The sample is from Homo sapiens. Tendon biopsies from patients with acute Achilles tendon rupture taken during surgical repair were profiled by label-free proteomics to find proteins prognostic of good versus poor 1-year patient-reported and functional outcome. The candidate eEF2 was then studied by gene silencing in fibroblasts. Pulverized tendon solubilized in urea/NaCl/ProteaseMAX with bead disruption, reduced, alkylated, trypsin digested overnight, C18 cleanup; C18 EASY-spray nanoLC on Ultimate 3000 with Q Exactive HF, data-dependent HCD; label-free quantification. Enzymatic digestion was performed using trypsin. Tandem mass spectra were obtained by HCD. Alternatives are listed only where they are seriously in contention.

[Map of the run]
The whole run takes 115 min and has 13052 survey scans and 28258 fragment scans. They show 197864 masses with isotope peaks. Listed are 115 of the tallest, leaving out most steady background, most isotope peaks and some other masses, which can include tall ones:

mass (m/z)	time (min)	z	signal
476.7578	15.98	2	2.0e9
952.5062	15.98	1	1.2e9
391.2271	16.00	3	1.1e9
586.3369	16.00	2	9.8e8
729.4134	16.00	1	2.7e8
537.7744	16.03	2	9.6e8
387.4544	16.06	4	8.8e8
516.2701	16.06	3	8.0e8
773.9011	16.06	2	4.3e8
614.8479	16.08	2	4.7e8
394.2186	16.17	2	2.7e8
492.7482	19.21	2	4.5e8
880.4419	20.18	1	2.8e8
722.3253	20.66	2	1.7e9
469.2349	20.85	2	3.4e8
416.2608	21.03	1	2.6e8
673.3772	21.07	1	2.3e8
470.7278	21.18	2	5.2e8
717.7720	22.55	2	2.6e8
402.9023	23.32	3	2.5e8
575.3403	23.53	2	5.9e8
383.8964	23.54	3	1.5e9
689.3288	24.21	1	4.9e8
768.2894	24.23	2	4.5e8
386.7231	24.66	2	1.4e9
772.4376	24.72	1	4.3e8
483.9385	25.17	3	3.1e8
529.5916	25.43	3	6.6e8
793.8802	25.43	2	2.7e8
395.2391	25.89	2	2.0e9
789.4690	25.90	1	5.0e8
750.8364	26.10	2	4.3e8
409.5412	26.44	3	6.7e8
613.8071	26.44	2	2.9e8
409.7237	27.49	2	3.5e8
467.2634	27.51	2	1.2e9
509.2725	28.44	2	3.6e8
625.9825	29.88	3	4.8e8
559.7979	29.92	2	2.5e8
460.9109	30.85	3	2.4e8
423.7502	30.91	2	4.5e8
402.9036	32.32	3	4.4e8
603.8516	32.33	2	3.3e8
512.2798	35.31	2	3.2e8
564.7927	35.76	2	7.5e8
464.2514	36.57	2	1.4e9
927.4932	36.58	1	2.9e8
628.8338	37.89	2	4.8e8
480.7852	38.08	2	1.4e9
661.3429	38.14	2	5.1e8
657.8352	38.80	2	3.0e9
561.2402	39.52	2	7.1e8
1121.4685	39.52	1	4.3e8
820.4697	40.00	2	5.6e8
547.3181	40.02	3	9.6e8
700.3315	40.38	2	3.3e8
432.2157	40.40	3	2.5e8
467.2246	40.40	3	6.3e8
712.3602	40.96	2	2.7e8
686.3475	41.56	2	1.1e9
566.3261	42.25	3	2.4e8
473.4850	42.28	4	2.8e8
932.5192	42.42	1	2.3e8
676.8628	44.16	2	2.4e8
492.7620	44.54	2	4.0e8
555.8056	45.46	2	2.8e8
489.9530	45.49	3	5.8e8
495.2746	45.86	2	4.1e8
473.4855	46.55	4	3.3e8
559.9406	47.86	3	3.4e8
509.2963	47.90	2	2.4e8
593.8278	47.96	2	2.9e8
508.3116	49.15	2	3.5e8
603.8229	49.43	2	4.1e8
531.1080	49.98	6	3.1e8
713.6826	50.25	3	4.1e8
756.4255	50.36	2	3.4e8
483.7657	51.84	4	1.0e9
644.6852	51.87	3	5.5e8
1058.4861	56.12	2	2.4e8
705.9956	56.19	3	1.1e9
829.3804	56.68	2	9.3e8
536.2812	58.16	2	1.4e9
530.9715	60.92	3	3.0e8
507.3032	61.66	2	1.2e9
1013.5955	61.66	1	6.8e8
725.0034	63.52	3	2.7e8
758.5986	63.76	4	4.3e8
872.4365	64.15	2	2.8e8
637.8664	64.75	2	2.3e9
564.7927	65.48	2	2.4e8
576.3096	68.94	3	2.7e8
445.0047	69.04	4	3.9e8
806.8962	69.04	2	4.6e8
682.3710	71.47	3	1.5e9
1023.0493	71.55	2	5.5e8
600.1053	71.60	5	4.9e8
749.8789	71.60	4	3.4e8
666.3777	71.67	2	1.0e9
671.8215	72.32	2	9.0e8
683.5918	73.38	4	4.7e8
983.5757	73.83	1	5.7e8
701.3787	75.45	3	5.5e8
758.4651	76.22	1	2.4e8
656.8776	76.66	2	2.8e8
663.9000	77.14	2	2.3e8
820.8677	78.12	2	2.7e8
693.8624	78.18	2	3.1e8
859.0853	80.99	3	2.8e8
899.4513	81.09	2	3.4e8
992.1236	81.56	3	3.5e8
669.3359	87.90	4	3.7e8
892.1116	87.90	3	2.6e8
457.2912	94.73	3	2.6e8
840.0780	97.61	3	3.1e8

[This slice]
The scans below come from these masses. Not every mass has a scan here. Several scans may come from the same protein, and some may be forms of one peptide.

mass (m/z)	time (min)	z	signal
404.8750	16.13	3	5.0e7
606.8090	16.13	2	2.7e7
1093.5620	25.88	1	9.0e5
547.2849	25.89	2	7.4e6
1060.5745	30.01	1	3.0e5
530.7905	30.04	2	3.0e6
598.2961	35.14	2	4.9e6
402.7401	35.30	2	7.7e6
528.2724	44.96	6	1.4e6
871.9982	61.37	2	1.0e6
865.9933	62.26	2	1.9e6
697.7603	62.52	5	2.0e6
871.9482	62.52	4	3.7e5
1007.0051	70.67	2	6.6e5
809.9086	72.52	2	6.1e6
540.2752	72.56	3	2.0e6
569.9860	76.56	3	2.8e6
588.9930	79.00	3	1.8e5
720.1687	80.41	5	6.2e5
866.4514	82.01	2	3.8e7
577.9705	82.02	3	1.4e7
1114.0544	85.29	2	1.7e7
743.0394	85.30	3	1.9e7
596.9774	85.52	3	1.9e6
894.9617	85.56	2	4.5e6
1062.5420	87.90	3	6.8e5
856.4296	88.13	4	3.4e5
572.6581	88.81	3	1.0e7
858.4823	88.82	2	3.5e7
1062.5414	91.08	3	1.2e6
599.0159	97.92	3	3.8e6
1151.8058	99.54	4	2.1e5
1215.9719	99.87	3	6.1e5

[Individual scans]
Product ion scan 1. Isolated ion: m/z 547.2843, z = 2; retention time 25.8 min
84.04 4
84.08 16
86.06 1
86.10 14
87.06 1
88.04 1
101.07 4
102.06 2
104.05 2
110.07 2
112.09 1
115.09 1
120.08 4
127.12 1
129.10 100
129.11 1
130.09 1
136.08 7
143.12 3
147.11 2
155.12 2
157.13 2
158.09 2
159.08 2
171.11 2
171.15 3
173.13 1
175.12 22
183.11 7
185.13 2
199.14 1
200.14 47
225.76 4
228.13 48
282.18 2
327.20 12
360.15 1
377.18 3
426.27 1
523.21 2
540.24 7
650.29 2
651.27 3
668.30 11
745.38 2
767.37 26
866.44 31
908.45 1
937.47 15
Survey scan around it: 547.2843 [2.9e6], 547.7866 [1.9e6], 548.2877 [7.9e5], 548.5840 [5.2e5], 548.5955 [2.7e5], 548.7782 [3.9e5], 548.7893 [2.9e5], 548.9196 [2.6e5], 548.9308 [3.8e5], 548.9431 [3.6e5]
Candidate sequences:
1. (cam)-VAVVQYSDR - 90%
Source protein: Collagen alpha-3(VI) chain (COL6A3, P12111)
Annotation: 129.10 is a1, 228.13 is b2, 200.14 is a2, 866.44 is y7, 767.37 is y6, 175.12 is y1, 937.47 is y8, 327.20 is b3, 668.30 is y5, 540.24 is y4, 136.08 is Y immonium, 84.04 is Q-NH3 immonium, 101.07 is Q immonium, 651.27 is y5-NH3, 143.12 is int AV-CO, 377.18 is y3, 171.15 is int VV-CO, 158.09 is y1-NH3, 523.21 is y4-NH3, 171.11 is int AV, 650.29 is y5-H2O, 112.09 is R-NH3 immonium, 88.04 is D immonium, 360.15 is y3-NH3, 426.27 is b4, 199.14 is int VV, 129.11 is R immonium

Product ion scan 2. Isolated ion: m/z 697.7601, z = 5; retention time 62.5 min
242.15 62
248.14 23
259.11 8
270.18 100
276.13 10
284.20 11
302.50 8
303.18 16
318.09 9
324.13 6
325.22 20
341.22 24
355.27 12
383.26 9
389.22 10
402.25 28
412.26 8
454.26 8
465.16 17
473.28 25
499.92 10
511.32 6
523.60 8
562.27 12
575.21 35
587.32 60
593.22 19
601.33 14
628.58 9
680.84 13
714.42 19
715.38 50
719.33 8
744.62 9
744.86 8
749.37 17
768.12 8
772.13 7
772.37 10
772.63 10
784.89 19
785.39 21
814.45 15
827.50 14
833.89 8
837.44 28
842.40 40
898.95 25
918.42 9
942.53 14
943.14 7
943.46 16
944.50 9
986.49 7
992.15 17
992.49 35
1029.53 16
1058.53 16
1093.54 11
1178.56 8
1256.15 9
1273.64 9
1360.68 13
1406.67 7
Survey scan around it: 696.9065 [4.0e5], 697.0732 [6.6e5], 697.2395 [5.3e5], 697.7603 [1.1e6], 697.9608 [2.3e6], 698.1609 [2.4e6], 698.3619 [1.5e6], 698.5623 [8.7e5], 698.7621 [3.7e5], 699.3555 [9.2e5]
Candidate sequences:
1. VAVIQFSDDPKVEFLLN(deam)AHSSKDEVQNAVQR - 98%
Source protein: Collagen alpha-3(VI) chain (COL6A3, P12111)
Annotation: 270.18 is b3, 242.15 is int IQ, 587.32 is y5, 715.38 is y6, 842.40 is y15 2+, 992.49 is y26 3+ isotope, 837.44 is y22 3+, 402.25 is y3, 898.95 is y16 2+, 473.28 is y4, 341.22 is int VIQ, 248.14 is int QF-CO, 785.39 is y14 2+ isotope, 325.22 is int PKV, 784.89 is y14 2+, 714.42 is int PKVEFL, 749.37 is y13 2+, 465.16 is int FSDD, 992.15 is y26 3+, 303.18 is y2, 1058.53 is y9, 814.45 is y7, 601.33 is int PKVEF, 1360.68 is y12, 680.84 is y12 2+, 355.27 is a4, 284.20 is int AVI, 1093.54 is y19 2+, 276.13 is int QF, 499.92 is y13 3+, 389.22 is int IQF, 1273.64 is y11, 318.09 is int SDD, 383.26 is b4, 454.26 is int PKVE, 412.26 is int AVIQ, 523.60 is y14 3+, 833.89 is y15-NH3 2+, 943.14 is y25 3+, 324.13 is int N(deam)AH, 511.32 is b5

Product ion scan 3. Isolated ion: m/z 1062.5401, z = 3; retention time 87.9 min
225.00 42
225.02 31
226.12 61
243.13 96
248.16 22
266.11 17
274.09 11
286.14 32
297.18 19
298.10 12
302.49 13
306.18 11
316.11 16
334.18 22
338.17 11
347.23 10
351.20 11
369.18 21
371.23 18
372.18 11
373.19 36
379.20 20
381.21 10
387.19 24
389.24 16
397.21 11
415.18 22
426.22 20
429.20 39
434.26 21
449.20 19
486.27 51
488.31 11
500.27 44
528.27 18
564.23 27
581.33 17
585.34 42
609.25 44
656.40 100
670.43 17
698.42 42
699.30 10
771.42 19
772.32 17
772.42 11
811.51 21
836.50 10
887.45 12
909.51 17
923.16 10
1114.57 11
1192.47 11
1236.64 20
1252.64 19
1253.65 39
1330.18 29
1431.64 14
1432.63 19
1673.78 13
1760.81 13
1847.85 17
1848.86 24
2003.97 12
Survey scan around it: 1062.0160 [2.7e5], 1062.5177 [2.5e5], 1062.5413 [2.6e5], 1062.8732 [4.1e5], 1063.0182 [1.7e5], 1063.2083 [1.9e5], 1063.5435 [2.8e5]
Candidate sequences:
1. IEEGVPQFLVLISSGK(cam)SDDEVDDPAVELK - 35%
Source protein: Collagen alpha-3(VI) chain (COL6A3, P12111), if the peptide is right
Annotation: 656.40 is y6, 243.13 is b2, 486.27 is int PQFL, 500.27 is a5, 698.42 is int PQFLVL, 585.34 is int PQFLV, 429.20 is b4, 373.19 is int PQF, 286.14 is int EGV, 1848.86 is y17 isotope, 415.18 is int EEGV, 771.42 is y7, 528.27 is b5, 371.23 is y3-H2O, 1847.85 is y17, 316.11 is int EEG, 389.24 is y3, 1431.64 is y13, 1673.78 is y15, 1760.81 is y16, 298.10 is int EEG-H2O, 488.31 is y4, 372.18 is b3, 1114.57 is y10, 397.21 is int PAVE

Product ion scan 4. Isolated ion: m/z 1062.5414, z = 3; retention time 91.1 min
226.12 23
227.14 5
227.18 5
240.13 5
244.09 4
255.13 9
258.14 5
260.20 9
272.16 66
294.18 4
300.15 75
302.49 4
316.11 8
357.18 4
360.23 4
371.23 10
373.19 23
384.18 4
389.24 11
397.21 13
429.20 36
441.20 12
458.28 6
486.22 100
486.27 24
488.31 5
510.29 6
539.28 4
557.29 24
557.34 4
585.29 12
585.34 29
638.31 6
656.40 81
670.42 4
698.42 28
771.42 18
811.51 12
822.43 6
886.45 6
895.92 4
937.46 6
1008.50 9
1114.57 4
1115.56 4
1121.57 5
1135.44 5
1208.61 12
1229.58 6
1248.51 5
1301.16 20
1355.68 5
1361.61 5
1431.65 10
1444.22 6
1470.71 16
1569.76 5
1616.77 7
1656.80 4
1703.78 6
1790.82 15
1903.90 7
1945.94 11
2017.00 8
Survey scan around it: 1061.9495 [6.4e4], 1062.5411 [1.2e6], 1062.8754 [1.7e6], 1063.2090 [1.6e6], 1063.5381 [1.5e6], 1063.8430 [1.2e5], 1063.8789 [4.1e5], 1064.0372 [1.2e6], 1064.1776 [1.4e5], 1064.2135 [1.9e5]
Candidate sequences:
1. (cam)-IEEGVPQFLVLISSGKSDDEVDDPAVELK - 75%
Source protein: Collagen alpha-3(VI) chain (COL6A3, P12111), if the peptide is right
Annotation: 486.22 is b4, 656.40 is y6, 300.15 is b2, 272.16 is a2, 429.20 is b3, 585.34 is int PQFLV, 698.42 is int PQFLVL, 557.29 is a5, 486.27 is int PQFL, 373.19 is int PQF, 226.12 is int PQ, 1301.16 is y24 2+, 771.42 is y7, 1790.82 is y17, 397.21 is int PAVE, 585.29 is b5, 389.24 is y3, 371.23 is y3-H2O, 1431.65 is y13, 260.20 is y2, 316.11 is int EEG, 2017.00 is y19, 1616.77 is y15, 1903.90 is y18, 1703.78 is y16, 510.29 is int PAVEL, 886.45 is y8, 1229.58 is y11, 488.31 is y4, 227.18 is int LI, 1115.56 is y10 isotope, 895.92 is y17 2+, 1114.57 is y10, 360.23 is int FLV

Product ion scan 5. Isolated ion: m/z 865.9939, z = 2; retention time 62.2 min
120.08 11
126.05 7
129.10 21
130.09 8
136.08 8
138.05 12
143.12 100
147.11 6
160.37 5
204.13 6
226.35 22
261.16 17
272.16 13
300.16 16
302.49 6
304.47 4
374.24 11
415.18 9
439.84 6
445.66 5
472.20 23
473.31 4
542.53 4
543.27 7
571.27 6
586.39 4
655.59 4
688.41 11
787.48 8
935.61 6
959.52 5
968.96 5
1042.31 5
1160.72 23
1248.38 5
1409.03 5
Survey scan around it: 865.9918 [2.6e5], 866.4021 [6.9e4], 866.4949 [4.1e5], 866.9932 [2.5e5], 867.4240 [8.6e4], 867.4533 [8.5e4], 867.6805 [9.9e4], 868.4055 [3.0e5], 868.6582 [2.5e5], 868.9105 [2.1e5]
Candidate sequences:
1. (cam)-IEDGVPQHLVLVLGGK - 70%
Source protein: Collagen alpha-3(VI) chain (COL6A3, P12111), if the peptide is right
Annotation: 143.12 is a1, 472.20 is b4, 1160.72 is y11, 129.10 is y1-H2O, 261.16 is y3, 300.16 is b2, 272.16 is a2, 374.24 is y4, 688.41 is int PQHLVL, 415.18 is b3, 130.09 is y1-NH3, 543.27 is a5, 204.13 is y2, 571.27 is b5, 935.61 is y9, 147.11 is y1, 473.31 is y5, 586.39 is y6

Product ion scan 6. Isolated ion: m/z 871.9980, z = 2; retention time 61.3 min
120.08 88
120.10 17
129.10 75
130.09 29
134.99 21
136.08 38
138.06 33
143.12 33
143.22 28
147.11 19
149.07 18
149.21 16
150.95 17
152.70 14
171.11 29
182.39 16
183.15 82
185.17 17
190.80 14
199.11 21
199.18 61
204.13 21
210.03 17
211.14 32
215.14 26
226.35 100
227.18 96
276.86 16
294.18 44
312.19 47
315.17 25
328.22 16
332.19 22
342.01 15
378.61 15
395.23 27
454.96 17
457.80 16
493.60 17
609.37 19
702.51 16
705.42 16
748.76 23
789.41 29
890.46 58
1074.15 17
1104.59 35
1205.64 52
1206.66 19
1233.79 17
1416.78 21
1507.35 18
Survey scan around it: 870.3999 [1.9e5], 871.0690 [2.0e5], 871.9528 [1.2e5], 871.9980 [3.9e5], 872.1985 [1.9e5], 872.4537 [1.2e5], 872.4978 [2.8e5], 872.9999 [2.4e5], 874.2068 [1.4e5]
Candidate sequences: no reliable match

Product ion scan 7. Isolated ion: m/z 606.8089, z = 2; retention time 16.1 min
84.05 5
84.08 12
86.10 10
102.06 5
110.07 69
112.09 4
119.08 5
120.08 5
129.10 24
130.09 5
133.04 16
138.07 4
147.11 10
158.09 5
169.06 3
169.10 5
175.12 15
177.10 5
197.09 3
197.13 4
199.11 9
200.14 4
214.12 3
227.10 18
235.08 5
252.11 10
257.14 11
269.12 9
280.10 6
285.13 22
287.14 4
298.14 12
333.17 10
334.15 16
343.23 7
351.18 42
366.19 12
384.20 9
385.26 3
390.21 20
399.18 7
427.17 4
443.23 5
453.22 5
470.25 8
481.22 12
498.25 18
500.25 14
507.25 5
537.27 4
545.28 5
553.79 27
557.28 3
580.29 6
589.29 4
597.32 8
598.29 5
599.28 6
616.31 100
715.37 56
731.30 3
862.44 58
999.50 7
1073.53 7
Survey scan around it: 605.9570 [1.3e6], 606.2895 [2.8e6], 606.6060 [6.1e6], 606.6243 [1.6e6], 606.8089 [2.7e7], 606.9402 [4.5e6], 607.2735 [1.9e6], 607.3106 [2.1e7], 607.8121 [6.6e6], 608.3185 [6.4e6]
Candidate sequences:
1. VNHFVPEAGSR - 99%
Source protein: Collagen alpha-3(VI) chain (COL6A3, P12111)
Annotation: 616.31 is y6, 110.07 is H immonium, 862.44 is y8, 715.37 is y7, 351.18 is b3, 285.13 is int HF, 390.21 is y4, 498.25 is b4, 227.10 is int PE, 334.15 is b3-NH3, 175.12 is y1, 500.25 is y9 2+, 298.14 is int PEA, 481.22 is b4-NH3, 257.14 is int HF-CO, 252.11 is int NH, 333.17 is b3-H2O, 199.11 is int PE-CO, 384.20 is int HFV, 597.32 is b5, 470.25 is a4, 999.50 is y9, 399.18 is int NHF, 599.28 is y6-NH3, 580.29 is b5-NH3, 120.08 is F immonium, 102.06 is E immonium, 84.05 is E-H2O immonium, 598.29 is p-NH3 2+, 158.09 is y1-NH3, 112.09 is R-NH3 immonium, 197.13 is int VP, 197.09 is b2-NH3, 557.28 is y10 2+, 214.12 is b2

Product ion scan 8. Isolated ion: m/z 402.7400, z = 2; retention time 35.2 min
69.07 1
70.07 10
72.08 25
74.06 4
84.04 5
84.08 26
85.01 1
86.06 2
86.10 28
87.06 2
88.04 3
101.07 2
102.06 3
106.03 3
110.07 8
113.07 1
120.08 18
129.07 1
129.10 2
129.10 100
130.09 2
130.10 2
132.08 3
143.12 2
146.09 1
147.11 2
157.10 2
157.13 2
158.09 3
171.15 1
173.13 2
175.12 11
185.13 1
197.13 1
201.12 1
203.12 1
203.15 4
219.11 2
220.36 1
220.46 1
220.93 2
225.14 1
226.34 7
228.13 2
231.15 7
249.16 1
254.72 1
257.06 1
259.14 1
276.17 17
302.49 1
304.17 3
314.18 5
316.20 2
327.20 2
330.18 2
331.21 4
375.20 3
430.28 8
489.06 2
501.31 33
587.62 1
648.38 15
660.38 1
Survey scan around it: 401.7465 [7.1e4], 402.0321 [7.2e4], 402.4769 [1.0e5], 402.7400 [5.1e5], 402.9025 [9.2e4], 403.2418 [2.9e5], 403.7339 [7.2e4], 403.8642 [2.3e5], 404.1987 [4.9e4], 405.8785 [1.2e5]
Candidate sequences:
1. (cam)-VFAVGVR - 90%
Source protein: Collagen alpha-3(VI) chain (COL6A3, P12111) (or a close relative)
Annotation: 129.10 is a1, 501.31 is y5, 72.08 is V immonium, 120.08 is F immonium, 276.17 is a2, 648.38 is y6, 175.12 is y1, 430.28 is y4, 314.18 is y3-NH3, 331.21 is y3, 375.20 is b3, 158.09 is y1-NH3, 304.17 is b2, 219.11 is int FA, 157.10 is b1, 228.13 is int AVG, 327.20 is int AVGV

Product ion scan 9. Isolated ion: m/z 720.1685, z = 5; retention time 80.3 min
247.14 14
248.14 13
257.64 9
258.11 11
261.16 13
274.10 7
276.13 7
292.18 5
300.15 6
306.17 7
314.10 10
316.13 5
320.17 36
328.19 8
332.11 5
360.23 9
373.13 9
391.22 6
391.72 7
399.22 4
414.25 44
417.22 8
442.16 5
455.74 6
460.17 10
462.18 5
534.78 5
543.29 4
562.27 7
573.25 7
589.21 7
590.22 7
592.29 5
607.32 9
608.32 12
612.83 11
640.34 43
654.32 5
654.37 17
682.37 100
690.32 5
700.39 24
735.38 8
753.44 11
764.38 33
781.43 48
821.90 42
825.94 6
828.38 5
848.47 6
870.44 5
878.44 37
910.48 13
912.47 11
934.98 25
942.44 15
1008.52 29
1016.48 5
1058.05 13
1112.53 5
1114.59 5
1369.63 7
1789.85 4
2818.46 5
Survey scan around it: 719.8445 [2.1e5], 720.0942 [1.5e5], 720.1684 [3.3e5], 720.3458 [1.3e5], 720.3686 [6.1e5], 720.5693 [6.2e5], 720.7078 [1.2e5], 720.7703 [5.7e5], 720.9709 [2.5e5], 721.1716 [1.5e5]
Candidate sequences:
1. RYPPPAVESDAADIVFLIDSSEGVRPDGFAHIR - 99%
Source protein: Collagen alpha-3(VI) chain (COL6A3, P12111)
Annotation: 682.37 is b6, 781.43 is b7, 821.90 is y15 2+, 878.44 is y16 2+, 320.17 is b2, 764.38 is y14 2+, 1008.52 is y18 2+, 934.98 is y17 2+, 700.39 is y6, 654.37 is a6, 247.14 is int VF, 1058.05 is y19 2+, 261.16 is int FL, 910.48 is b8, 753.44 is a7, 258.11 is int DAA, 612.83 is y11 2+, 912.47 is y8, 314.10 is int ESD-H2O, 257.64 is b4 2+, 360.23 is int IVF, 373.13 is int DAAD, 417.22 is b3, 328.19 is int DIV, 306.17 is b5 2+, 276.13 is int GFA, 1369.63 is b13, 274.10 is int SDA, 455.74 is b8 2+, 300.15 is int AVE, 391.22 is b7 2+, 534.78 is y9 2+, 592.29 is b11 2+, 292.18 is a2, 332.11 is int ESD, 1114.59 is y20 2+, 1112.53 is b10, 399.22 is int ADIV

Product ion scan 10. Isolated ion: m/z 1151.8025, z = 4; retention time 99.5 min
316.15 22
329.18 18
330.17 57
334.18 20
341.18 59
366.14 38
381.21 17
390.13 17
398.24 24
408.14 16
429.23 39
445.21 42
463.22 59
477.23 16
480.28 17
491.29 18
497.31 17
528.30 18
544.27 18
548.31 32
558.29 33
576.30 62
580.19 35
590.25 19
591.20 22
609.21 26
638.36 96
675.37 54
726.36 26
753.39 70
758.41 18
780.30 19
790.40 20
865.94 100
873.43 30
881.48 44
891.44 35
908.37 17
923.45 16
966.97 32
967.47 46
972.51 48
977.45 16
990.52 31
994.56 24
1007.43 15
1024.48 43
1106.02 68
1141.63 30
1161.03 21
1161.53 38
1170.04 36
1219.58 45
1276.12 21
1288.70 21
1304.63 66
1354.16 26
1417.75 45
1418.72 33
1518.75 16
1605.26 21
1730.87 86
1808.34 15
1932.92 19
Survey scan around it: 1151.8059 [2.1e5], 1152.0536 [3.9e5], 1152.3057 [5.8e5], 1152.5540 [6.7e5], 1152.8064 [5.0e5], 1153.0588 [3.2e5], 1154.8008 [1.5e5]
Candidate sequences:
1. FVSEIVDTVYEDGDSIQVGLVQYN(deam)SDPTDEFFLKDFSTKR - 98%
Source protein: Collagen alpha-3(VI) chain (COL6A3, P12111)
Annotation: 865.94 is y14 2+, 638.36 is y5, 1730.87 is y14, 753.39 is y6, 1106.02 is y18 2+, 1304.63 is y22 2+, 576.30 is b5, 463.22 is b4, 330.17 is int SEI, 675.37 is b6, 972.51 is b9-H2O, 967.47 is y16 2+ isotope, 1219.58 is y20 2+, 1417.75 is y11, 881.48 is y7, 1024.48 is y17 2+, 445.21 is b4-H2O, 429.23 is int VSEI, 1161.53 is y19-NH3 2+, 1170.04 is y19 2+, 891.44 is b8, 558.29 is b5-H2O, 966.97 is y16 2+, 548.31 is a5, 990.52 is b9, 873.43 is b8-H2O, 1141.63 is y9, 1354.16 is y23 2+, 398.24 is int IQVG, 994.56 is y8, 316.15 is int VSE, 1288.70 is y10, 1276.12 is y21 2+, 1161.03 is y19-H2O 2+, 334.18 is b3, 790.40 is b7, 1932.92 is y16, 590.25 is int PTDEF, 491.29 is y4, 329.18 is int SIQ, 390.13 is int YED-H2O, 381.21 is y9 3+, 923.45 is y15 2+, 408.14 is int YED

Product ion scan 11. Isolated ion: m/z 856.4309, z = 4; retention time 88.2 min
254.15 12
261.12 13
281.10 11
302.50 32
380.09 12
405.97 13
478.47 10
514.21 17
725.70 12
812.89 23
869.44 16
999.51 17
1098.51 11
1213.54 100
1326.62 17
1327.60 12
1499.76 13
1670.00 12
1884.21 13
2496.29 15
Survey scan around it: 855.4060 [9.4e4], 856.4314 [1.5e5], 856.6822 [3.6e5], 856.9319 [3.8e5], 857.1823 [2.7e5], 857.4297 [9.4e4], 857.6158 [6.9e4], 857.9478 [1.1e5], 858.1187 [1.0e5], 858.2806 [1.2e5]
Candidate sequences:
1. YPPPAVESDAADIVFLID(-h2o)SSEGVRPDGFAHIR - 10%
2. YPPPAVESDAADIVFLIDSSEGVRPD(-h2o)GFAHIR - 10%
3. YPPPAVESDAADIVFLIDS(-h2o)SEGVRPDGFAHIR - 5%
4. YPPPAVESDAADIVFLIDSS(-h2o)EGVRPDGFAHIR - 5%
Same sequence; the site is what is uncertain.
Source protein: Collagen alpha-3(VI) chain (COL6A3, P12111), if the peptide is right
Annotation for the first candidate: 1213.54 is b12, 812.89 is y15 2+, 999.51 is y18 2+, 1326.62 is b13, 869.44 is y16 2+, 261.12 is b2, 1098.51 is b11

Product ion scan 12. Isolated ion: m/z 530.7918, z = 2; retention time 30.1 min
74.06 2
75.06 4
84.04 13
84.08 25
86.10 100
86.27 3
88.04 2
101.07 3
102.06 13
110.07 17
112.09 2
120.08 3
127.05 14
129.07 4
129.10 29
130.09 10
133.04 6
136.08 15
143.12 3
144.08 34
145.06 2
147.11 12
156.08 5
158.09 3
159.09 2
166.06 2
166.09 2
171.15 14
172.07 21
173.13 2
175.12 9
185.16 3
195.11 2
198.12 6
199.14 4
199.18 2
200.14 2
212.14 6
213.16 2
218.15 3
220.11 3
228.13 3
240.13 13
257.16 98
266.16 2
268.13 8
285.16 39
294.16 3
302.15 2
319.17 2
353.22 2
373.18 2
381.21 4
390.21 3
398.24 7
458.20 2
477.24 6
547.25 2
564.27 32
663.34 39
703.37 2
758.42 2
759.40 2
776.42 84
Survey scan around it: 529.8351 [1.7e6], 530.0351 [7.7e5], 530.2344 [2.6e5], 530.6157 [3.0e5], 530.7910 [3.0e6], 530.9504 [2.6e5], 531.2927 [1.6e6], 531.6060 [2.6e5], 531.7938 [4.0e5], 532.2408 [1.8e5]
Candidate sequences:
1. (cam)-NILVSSAGSR - 85%
Source protein: Collagen alpha-3(VI) chain (COL6A3, P12111)
Annotation: 86.10 is L/I immonium, 257.16 is a2, 776.42 is y8, 285.16 is b2, 663.34 is y7, 144.08 is a1, 564.27 is y6, 172.07 is b1, 127.05 is int GS-H2O, 175.12 is y1, 268.13 is b2-NH3, 398.24 is b3, 477.24 is y5, 129.07 is int AG, 381.21 is b3-NH3, 101.07 is int AG-CO, 390.21 is y4, 185.16 is int LV-CO, 158.09 is y1-NH3, 213.16 is int LV, 112.09 is R-NH3 immonium, 302.15 is y3-NH3, 319.17 is y3, 758.42 is y8-H2O, 759.40 is y8-NH3, 547.25 is y6-NH3, 145.06 is int GS, 373.18 is y4-NH3

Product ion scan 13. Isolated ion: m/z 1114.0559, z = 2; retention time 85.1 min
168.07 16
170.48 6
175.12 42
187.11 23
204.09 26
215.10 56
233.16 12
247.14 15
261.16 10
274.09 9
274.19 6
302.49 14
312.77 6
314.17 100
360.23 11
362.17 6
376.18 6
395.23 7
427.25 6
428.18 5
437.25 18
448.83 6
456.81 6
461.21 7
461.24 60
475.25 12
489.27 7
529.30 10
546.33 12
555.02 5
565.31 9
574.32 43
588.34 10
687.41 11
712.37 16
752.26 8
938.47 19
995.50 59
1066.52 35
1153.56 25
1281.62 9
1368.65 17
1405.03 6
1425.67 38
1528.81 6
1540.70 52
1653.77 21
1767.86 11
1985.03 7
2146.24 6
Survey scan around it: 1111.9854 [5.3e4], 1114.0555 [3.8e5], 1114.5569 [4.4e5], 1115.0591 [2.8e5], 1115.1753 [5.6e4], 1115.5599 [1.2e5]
Candidate sequences:
1. DVVFLIDGSQSAGPEFQYVR - 99%
Source protein: Collagen alpha-3(VI) chain (COL6A3, P12111)
Annotation: 314.17 is b3, 461.24 is b4, 995.50 is y8, 215.10 is b2, 1540.70 is y14, 574.32 is b5, 175.12 is y1, 1425.67 is y13, 1066.52 is y9, 1153.56 is y10, 187.11 is a2, 1653.77 is y15, 938.47 is y7, 437.25 is y3, 1368.65 is y12, 712.37 is y5, 247.14 is int VF, 233.16 is int FL-CO, 546.33 is a5, 360.23 is int VFL, 687.41 is b6, 261.16 is int FL, 1281.62 is y11, 565.31 is y4, 489.27 is int FLID, 274.19 is y2

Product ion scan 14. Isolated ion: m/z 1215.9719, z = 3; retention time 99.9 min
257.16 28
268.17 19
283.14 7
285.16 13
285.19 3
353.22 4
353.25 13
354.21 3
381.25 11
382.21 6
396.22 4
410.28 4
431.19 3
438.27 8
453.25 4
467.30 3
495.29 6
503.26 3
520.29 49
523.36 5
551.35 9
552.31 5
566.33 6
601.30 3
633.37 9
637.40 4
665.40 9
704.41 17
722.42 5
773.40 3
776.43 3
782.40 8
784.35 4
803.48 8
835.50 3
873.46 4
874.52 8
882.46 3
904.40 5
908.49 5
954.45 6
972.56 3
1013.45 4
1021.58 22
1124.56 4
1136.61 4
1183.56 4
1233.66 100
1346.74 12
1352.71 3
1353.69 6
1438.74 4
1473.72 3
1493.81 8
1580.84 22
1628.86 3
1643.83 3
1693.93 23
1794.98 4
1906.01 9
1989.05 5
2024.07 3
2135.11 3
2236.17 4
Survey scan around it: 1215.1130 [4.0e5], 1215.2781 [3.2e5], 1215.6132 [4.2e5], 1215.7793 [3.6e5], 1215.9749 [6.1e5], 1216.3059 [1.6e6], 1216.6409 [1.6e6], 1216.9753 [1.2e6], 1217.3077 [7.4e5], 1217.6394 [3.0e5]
Candidate sequences: no confident match

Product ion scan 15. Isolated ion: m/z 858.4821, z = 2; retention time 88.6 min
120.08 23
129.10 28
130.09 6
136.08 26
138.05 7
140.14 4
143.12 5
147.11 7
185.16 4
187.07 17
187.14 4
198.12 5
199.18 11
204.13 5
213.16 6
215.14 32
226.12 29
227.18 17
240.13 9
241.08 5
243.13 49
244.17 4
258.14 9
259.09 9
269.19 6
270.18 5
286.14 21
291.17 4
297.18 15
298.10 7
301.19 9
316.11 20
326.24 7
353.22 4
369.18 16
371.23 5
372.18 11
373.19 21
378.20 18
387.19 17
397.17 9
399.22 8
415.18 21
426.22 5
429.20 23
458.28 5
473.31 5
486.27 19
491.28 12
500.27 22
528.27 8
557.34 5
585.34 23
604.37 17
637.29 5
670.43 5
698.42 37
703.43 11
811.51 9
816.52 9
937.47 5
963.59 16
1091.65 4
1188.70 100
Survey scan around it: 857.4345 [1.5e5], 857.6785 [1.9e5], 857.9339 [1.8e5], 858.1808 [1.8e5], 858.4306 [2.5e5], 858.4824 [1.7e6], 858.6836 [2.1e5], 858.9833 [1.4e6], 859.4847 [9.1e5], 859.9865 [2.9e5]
Candidate sequences:
1. IEEGVPQFLVLISSGK - 99%
Source protein: Collagen alpha-3(VI) chain (COL6A3, P12111)
Annotation: 1188.70 is y11, 243.13 is b2, 698.42 is int PQFLVL, 215.14 is a2, 129.10 is y1-H2O, 585.34 is int PQFLV, 120.08 is F immonium, 429.20 is b4, 500.27 is a5, 415.18 is int EEGV, 286.14 is int EGV, 373.19 is int PQF, 316.11 is int EEG, 486.27 is int PQFL, 378.20 is y4, 604.37 is y6, 963.59 is y9, 491.28 is y5, 372.18 is b3, 703.43 is y7, 816.52 is y8, 528.27 is b5, 326.24 is int LVL, 147.11 is y1, 298.10 is int EEG-H2O, 130.09 is y1-NH3, 473.31 is int FLVL, 204.13 is y2, 1091.65 is y10, 291.17 is y3

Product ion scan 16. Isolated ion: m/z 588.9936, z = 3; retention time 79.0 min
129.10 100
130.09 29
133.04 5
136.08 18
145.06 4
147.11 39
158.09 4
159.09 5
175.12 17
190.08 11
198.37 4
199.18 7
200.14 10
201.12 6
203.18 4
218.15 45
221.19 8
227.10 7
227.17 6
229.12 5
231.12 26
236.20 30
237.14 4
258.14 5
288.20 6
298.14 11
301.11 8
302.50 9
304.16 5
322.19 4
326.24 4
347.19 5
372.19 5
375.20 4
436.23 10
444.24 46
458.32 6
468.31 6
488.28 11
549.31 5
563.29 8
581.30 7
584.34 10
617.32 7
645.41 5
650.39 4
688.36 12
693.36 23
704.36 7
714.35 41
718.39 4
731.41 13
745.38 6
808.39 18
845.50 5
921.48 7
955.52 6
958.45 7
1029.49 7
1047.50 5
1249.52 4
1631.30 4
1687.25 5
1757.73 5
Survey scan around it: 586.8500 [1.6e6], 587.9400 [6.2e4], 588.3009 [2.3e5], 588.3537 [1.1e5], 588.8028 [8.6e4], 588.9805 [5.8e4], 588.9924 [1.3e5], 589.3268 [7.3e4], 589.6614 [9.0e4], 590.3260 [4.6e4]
Candidate sequences:
1. KAD(cam)IVFLLDGSINFR - 85%
Source protein: Collagen alpha-3(VI) chain (COL6A3, P12111)
Annotation: 693.36 is y6, 808.39 is y7, 175.12 is y1, 731.41 is b6, 436.23 is y3, 200.14 is b2, 584.34 is b5, 921.48 is y8, 347.19 is y6 2+, 372.19 is b3, 549.31 is y4, 158.09 is y1-NH3, 322.19 is y2

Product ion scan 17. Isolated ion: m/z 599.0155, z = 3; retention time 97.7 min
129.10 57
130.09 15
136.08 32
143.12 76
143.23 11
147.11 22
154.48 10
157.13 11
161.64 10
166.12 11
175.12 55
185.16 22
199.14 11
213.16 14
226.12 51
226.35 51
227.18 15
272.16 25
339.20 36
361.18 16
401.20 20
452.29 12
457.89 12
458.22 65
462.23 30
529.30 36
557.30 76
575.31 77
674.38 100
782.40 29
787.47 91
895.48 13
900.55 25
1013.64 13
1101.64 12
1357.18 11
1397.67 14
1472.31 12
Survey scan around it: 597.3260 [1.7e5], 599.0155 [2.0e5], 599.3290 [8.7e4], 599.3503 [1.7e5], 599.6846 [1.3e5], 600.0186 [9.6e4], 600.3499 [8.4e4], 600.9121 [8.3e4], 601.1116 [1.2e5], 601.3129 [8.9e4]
Candidate sequences:
1. (cam)-ITEGVPQLLIVLTADR - 75%
Source protein: Collagen alpha-3(VI) chain (COL6A3, P12111), if the peptide is right
Annotation: 674.38 is y6, 787.47 is y7, 575.31 is y5, 557.30 is b5, 143.12 is a1, 458.22 is b4, 175.12 is y1, 226.12 is int PQ, 529.30 is a5, 339.20 is int PQL, 462.23 is y4, 782.40 is b7, 900.55 is y8, 272.16 is b2, 185.16 is int IV-CO, 401.20 is b3, 361.18 is y3, 227.18 is int LL, 213.16 is int IV, 895.48 is b8, 1013.64 is y9, 452.29 is int PQLL

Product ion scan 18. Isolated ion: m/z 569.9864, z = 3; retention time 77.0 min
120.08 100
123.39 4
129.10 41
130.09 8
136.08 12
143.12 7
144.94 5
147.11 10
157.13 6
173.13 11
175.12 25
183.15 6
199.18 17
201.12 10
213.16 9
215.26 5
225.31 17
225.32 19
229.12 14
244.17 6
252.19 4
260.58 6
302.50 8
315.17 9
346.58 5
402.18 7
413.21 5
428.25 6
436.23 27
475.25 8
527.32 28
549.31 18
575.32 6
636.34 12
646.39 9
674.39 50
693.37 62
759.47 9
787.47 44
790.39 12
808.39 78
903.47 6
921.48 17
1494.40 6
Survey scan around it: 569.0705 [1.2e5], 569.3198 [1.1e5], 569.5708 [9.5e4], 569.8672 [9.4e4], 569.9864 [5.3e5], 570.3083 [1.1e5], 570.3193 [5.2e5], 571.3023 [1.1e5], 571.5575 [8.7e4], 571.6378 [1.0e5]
Compared with scan 16, the neutral mass is about 57.02 Da lighter. Recurring here: scan 16's y1, y3, y4, y6, y7 and y8. Shifted by that mass: scan 16's b3 to 315.17, b5 to 527.32, b6 to 674.39.
Candidate sequences:
1. KADIVFLLDGSINFR - 99%
Source protein: Collagen alpha-3(VI) chain (COL6A3, P12111)
Annotation: 120.08 is F immonium, 808.39 is y7, 693.37 is y6, 674.39 is b6, 787.47 is b7, 527.32 is b5, 436.23 is y3, 175.12 is y1, 549.31 is y4, 921.48 is y8, 229.12 is int DI, 790.39 is y7-H2O, 636.34 is y5, 173.13 is int SI-CO, 201.12 is int SI, 315.17 is b3, 759.47 is a7, 213.16 is int IV, 646.39 is a6, 475.25 is int DIVF, 903.47 is y8-H2O, 428.25 is b4

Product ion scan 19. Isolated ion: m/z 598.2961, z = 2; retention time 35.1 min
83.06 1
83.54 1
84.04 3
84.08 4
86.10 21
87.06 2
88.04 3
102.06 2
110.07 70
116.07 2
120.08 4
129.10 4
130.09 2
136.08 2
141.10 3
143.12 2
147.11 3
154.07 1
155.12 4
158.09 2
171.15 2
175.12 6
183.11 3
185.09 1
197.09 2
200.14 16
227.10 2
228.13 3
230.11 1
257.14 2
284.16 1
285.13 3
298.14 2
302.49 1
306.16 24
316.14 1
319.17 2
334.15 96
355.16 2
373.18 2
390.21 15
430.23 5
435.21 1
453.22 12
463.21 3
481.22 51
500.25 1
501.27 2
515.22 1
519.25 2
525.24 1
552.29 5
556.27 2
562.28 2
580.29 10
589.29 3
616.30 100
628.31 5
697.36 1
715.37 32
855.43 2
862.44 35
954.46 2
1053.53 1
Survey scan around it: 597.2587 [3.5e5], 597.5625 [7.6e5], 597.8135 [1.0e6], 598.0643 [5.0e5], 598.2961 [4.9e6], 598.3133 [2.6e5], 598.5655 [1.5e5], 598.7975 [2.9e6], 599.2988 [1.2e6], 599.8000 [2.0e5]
Against scan 7, the neutral mass is about 17.03 Da lighter. Recurring here: scan 7's y1, y4, y6, y7, y8 and y9 2+. Shifted by that mass: scan 7's b2 to 197.09, b3 to 334.15, b4 to 481.22, b5 to 580.29.
Candidate sequences:
1. VN(-nh3)HFVPEAGSR - 75%
Source protein: Collagen alpha-3(VI) chain (COL6A3, P12111), if the peptide is right
Annotation: 616.30 is y6, 334.15 is b3, 110.07 is H immonium, 481.22 is b4, 862.44 is y8, 715.37 is y7, 306.16 is a3, 390.21 is y4, 453.22 is a4, 580.29 is b5, 175.12 is y1, 552.29 is a5, 120.08 is F immonium, 285.13 is int HF, 589.29 is p-H2O 2+, 84.04 is E-H2O immonium, 463.21 is b4-H2O, 298.14 is int PEA, 197.09 is b2, 102.06 is E immonium, 519.25 is y5, 227.10 is int PE, 257.14 is int HF-CO, 319.17 is y3, 355.16 is int PEAG, 158.09 is y1-NH3, 562.28 is b5-H2O, 373.18 is y4-NH3, 316.14 is b3-H2O, 697.36 is y7-H2O, 500.25 is y9 2+

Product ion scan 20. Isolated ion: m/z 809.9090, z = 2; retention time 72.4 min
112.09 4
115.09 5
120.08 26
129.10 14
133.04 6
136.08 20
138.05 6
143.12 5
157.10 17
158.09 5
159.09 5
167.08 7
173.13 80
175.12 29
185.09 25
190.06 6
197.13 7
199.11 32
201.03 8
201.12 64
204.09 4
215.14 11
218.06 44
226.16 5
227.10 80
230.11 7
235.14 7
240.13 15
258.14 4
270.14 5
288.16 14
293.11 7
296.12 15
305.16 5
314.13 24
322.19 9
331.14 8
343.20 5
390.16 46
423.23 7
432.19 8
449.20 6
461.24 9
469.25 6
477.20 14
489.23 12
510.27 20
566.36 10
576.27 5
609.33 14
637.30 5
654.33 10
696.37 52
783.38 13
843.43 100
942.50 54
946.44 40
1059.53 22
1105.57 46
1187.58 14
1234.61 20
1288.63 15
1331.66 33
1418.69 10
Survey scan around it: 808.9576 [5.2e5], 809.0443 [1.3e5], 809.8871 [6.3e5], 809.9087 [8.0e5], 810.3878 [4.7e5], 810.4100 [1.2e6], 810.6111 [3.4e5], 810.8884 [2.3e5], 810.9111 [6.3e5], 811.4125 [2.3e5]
Candidate sequences:
1. SLSPEYVFSVSTFR - 99%
Source protein: Collagen alpha-3(VI) chain (COL6A3, P12111)
Annotation: 843.43 is y7, 173.13 is a2, 227.10 is int PE, 201.12 is b2, 942.50 is y8, 696.37 is y6, 1105.57 is y9, 390.16 is int PEY, 1331.66 is y11, 199.11 is int PE-CO, 175.12 is y1, 120.08 is F immonium, 185.09 is int SP, 314.13 is int SPE, 510.27 is y4, 1234.61 is y10, 136.08 is Y immonium, 157.10 is int SP-CO, 296.12 is int SPE-H2O, 288.16 is b3, 477.20 is int SPEY, 609.33 is y5, 489.23 is int PEYV, 1418.69 is y12, 322.19 is y2, 423.23 is y3, 167.08 is int SP-H2O, 293.11 is int EY, 158.09 is y1-NH3, 305.16 is y2-NH3, 270.14 is b3-H2O, 112.09 is R-NH3 immonium

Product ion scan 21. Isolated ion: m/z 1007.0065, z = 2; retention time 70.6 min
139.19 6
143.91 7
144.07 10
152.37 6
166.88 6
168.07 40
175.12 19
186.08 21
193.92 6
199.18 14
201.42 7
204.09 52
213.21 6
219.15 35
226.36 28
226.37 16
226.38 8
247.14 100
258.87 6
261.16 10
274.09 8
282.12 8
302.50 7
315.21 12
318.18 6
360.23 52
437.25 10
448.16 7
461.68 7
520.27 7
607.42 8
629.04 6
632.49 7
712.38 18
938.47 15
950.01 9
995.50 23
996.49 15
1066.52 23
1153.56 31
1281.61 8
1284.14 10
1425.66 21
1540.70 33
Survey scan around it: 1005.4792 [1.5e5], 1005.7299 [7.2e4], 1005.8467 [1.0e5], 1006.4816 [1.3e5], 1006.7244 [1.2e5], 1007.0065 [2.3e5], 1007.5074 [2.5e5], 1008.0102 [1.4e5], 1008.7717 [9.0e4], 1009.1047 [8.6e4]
Relative to scan 13, this peptide measures about 214.10 Da lighter. Shared peaks include that scan's y5, y7, y8, y9, y10, y11, y13 and y14. Moved by the same mass: scan 13's b4 to 247.14 (b2 here), b5 to 360.23 (b3 here).
Candidate sequences:
1. VFLIDGSQSAGPEFQYVR - 99%
Source protein: Collagen alpha-3(VI) chain (COL6A3, P12111)
Annotation: 247.14 is b2, 360.23 is b3, 219.15 is a2, 1540.70 is y14, 1153.56 is y10, 1066.52 is y9, 995.50 is y8, 1425.66 is y13, 175.12 is y1, 712.38 is y5, 938.47 is y7, 261.16 is int FL, 437.25 is y3, 1281.61 is y11

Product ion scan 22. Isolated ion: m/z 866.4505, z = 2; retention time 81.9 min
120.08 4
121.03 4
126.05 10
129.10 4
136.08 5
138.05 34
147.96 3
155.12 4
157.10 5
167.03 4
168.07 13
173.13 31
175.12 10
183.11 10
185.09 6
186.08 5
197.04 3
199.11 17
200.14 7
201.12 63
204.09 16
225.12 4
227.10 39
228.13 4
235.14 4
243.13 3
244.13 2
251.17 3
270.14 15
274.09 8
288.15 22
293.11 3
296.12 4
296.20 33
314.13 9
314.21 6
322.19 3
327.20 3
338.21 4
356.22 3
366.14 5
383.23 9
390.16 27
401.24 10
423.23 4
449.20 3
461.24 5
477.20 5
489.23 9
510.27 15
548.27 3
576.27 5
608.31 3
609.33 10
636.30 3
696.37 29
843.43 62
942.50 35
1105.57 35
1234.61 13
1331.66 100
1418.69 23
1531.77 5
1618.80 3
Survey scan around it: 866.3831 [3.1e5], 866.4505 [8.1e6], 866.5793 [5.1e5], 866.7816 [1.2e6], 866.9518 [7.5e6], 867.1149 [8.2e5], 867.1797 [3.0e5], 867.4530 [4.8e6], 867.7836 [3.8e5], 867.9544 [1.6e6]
Compared with scan 20, this peptide measures about 113.08 Da heavier. Shared peaks include that scan's y5, y6, y7, y8, y9, y10, y11 and y12. Shifted by that mass: scan 20's b2 to 314.21 (b3 here), b3 to 401.24 (b4 here).
Candidate sequences:
1. ISLSPEYVFSVSTFR - 99%
Source protein: Collagen alpha-3(VI) chain (COL6A3, P12111)
Annotation: 1331.66 is y11, 201.12 is b2, 843.43 is y7, 227.10 is int PE, 942.50 is y8, 1105.57 is y9, 296.20 is b3-H2O, 173.13 is a2, 696.37 is y6, 390.16 is int PEY, 1418.69 is y12, 288.15 is int SLS, 199.11 is int PE-CO, 510.27 is y4, 270.14 is int SLS-H2O, 1234.61 is y10, 175.12 is y1, 609.33 is y5, 183.11 is b2-H2O, 401.24 is b4, 314.13 is int SPE, 383.23 is b4-H2O, 489.23 is int PEYV, 314.21 is b3, 185.09 is int SP, 477.20 is int SPEY, 1531.77 is y13, 157.10 is int SP-CO, 136.08 is Y immonium, 120.08 is F immonium, 423.23 is y3, 296.12 is int SPE-H2O, 636.30 is int PEYVF, 1618.80 is y14, 293.11 is int EY, 322.19 is y2

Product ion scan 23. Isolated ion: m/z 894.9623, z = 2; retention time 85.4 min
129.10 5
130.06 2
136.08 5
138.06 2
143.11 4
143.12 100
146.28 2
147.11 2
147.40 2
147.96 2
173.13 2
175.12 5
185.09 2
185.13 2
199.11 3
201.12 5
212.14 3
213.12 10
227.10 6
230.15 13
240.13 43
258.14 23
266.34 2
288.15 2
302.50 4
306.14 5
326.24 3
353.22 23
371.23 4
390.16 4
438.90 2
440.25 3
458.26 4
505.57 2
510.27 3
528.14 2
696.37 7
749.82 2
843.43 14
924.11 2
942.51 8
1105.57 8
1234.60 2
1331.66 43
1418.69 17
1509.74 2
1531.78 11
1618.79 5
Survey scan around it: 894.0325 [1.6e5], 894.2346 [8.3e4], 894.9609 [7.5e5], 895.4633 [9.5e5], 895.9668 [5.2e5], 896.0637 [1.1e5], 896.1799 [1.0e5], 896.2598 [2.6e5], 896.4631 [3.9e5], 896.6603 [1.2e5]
Against scan 22, the neutral mass is about 57.02 Da heavier. The peaks in common include scan 22's y7, y8, y9, y10, y11, y12, y13 and y14. Shifted by that mass: scan 22's b2 to 258.14, b3 to 371.23, b4 to 458.26.
Candidate sequences:
1. (cam)-ISLSPEYVFSVSTFR - 85%
Source protein: Collagen alpha-3(VI) chain (COL6A3, P12111)
Annotation: 143.12 is a1, 1331.66 is y11, 240.13 is b2-H2O, 353.22 is b3-H2O, 258.14 is b2, 1418.69 is y12, 843.43 is y7, 230.15 is a2, 1531.78 is y13, 942.51 is y8, 1105.57 is y9, 696.37 is y6, 227.10 is int PE, 175.12 is y1, 201.12 is int SL, 1618.79 is y14, 136.08 is Y immonium, 458.26 is b4, 390.16 is int PEY, 371.23 is b3, 510.27 is y4, 199.11 is int PE-CO, 440.25 is b4-H2O, 1234.60 is y10, 185.09 is int SP, 288.15 is int SLS, 173.13 is int SL-CO

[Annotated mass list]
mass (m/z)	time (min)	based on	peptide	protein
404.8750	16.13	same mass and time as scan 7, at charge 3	VNHFVPEAGSR	COL6A3
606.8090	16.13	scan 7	VNHFVPEAGSR	COL6A3
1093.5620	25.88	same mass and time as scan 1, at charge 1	(cam)-VAVVQYSDR	COL6A3
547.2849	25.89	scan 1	(cam)-VAVVQYSDR	COL6A3
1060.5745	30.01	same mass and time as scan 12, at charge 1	(cam)-NILVSSAGSR	COL6A3
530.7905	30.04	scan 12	(cam)-NILVSSAGSR	COL6A3
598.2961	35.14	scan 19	VN(-nh3)HFVPEAGSR (uncertain)	COL6A3, if the peptide is right
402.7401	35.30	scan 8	(cam)-VFAVGVR	COL6A3 (or a close relative)
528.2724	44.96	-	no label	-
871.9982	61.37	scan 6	no label	-
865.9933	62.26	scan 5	(cam)-IEDGVPQHLVLVLGGK (uncertain)	COL6A3, if the peptide is right
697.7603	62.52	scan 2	VAVIQFSDDPKVEFLLN(deam)AHSSKDEVQNAVQR	COL6A3
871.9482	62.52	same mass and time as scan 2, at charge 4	VAVIQFSDDPKVEFLLN(deam)AHSSKDEVQNAVQR	COL6A3
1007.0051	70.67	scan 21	VFLIDGSQSAGPEFQYVR	COL6A3
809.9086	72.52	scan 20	SLSPEYVFSVSTFR	COL6A3
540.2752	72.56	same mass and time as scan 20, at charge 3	SLSPEYVFSVSTFR	COL6A3
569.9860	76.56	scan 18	KADIVFLLDGSINFR	COL6A3
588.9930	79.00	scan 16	KAD(cam)IVFLLDGSINFR	COL6A3
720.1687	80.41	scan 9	RYPPPAVESDAADIVFLIDSSEGVRPDGFAHIR	COL6A3
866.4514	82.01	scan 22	ISLSPEYVFSVSTFR	COL6A3
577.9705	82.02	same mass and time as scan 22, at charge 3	ISLSPEYVFSVSTFR	COL6A3
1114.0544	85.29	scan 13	DVVFLIDGSQSAGPEFQYVR	COL6A3
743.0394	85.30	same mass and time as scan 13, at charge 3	DVVFLIDGSQSAGPEFQYVR	COL6A3
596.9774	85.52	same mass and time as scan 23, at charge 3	(cam)-ISLSPEYVFSVSTFR	COL6A3
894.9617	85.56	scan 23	(cam)-ISLSPEYVFSVSTFR	COL6A3
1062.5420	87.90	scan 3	IEEGVPQFLVLISSGK(cam)SDDEVDDPAVELK (only a guess)	COL6A3, if the peptide is right
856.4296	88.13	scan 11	YPPPAVESDAADIVFLID(-h2o)SSEGVRPDGFAHIR (only a guess)	COL6A3, if the peptide is right
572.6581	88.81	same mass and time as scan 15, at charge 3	IEEGVPQFLVLISSGK	COL6A3
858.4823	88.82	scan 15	IEEGVPQFLVLISSGK	COL6A3
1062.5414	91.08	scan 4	(cam)-IEEGVPQFLVLISSGKSDDEVDDPAVELK (uncertain)	COL6A3, if the peptide is right
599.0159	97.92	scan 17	(cam)-ITEGVPQLLIVLTADR (uncertain)	COL6A3, if the peptide is right
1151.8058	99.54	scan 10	FVSEIVDTVYEDGDSIQVGLVQYN(deam)SDPTDEFFLKDFSTKR	COL6A3
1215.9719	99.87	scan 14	no label	-

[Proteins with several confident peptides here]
- Scans 1, 2, 7, 8, 9, 10, 12, 13, 15, 16, 18, 20, 21, 22 and 23: 13 peptides of Collagen alpha-3(VI) chain (COL6A3, P12111). These scans cover residues 1067-1075, 1118-1127, 1233-1252, 1271-1301, 1332-1347, 1381-1395, 1424-1456, 1637-1651, 1661-1700, 1728-1738 and 1773-1779 of its 3177 residues. 1 of the peptides could also come from a close relative. Scans 3, 4, 5, 11, 17 and 19 may belong here too.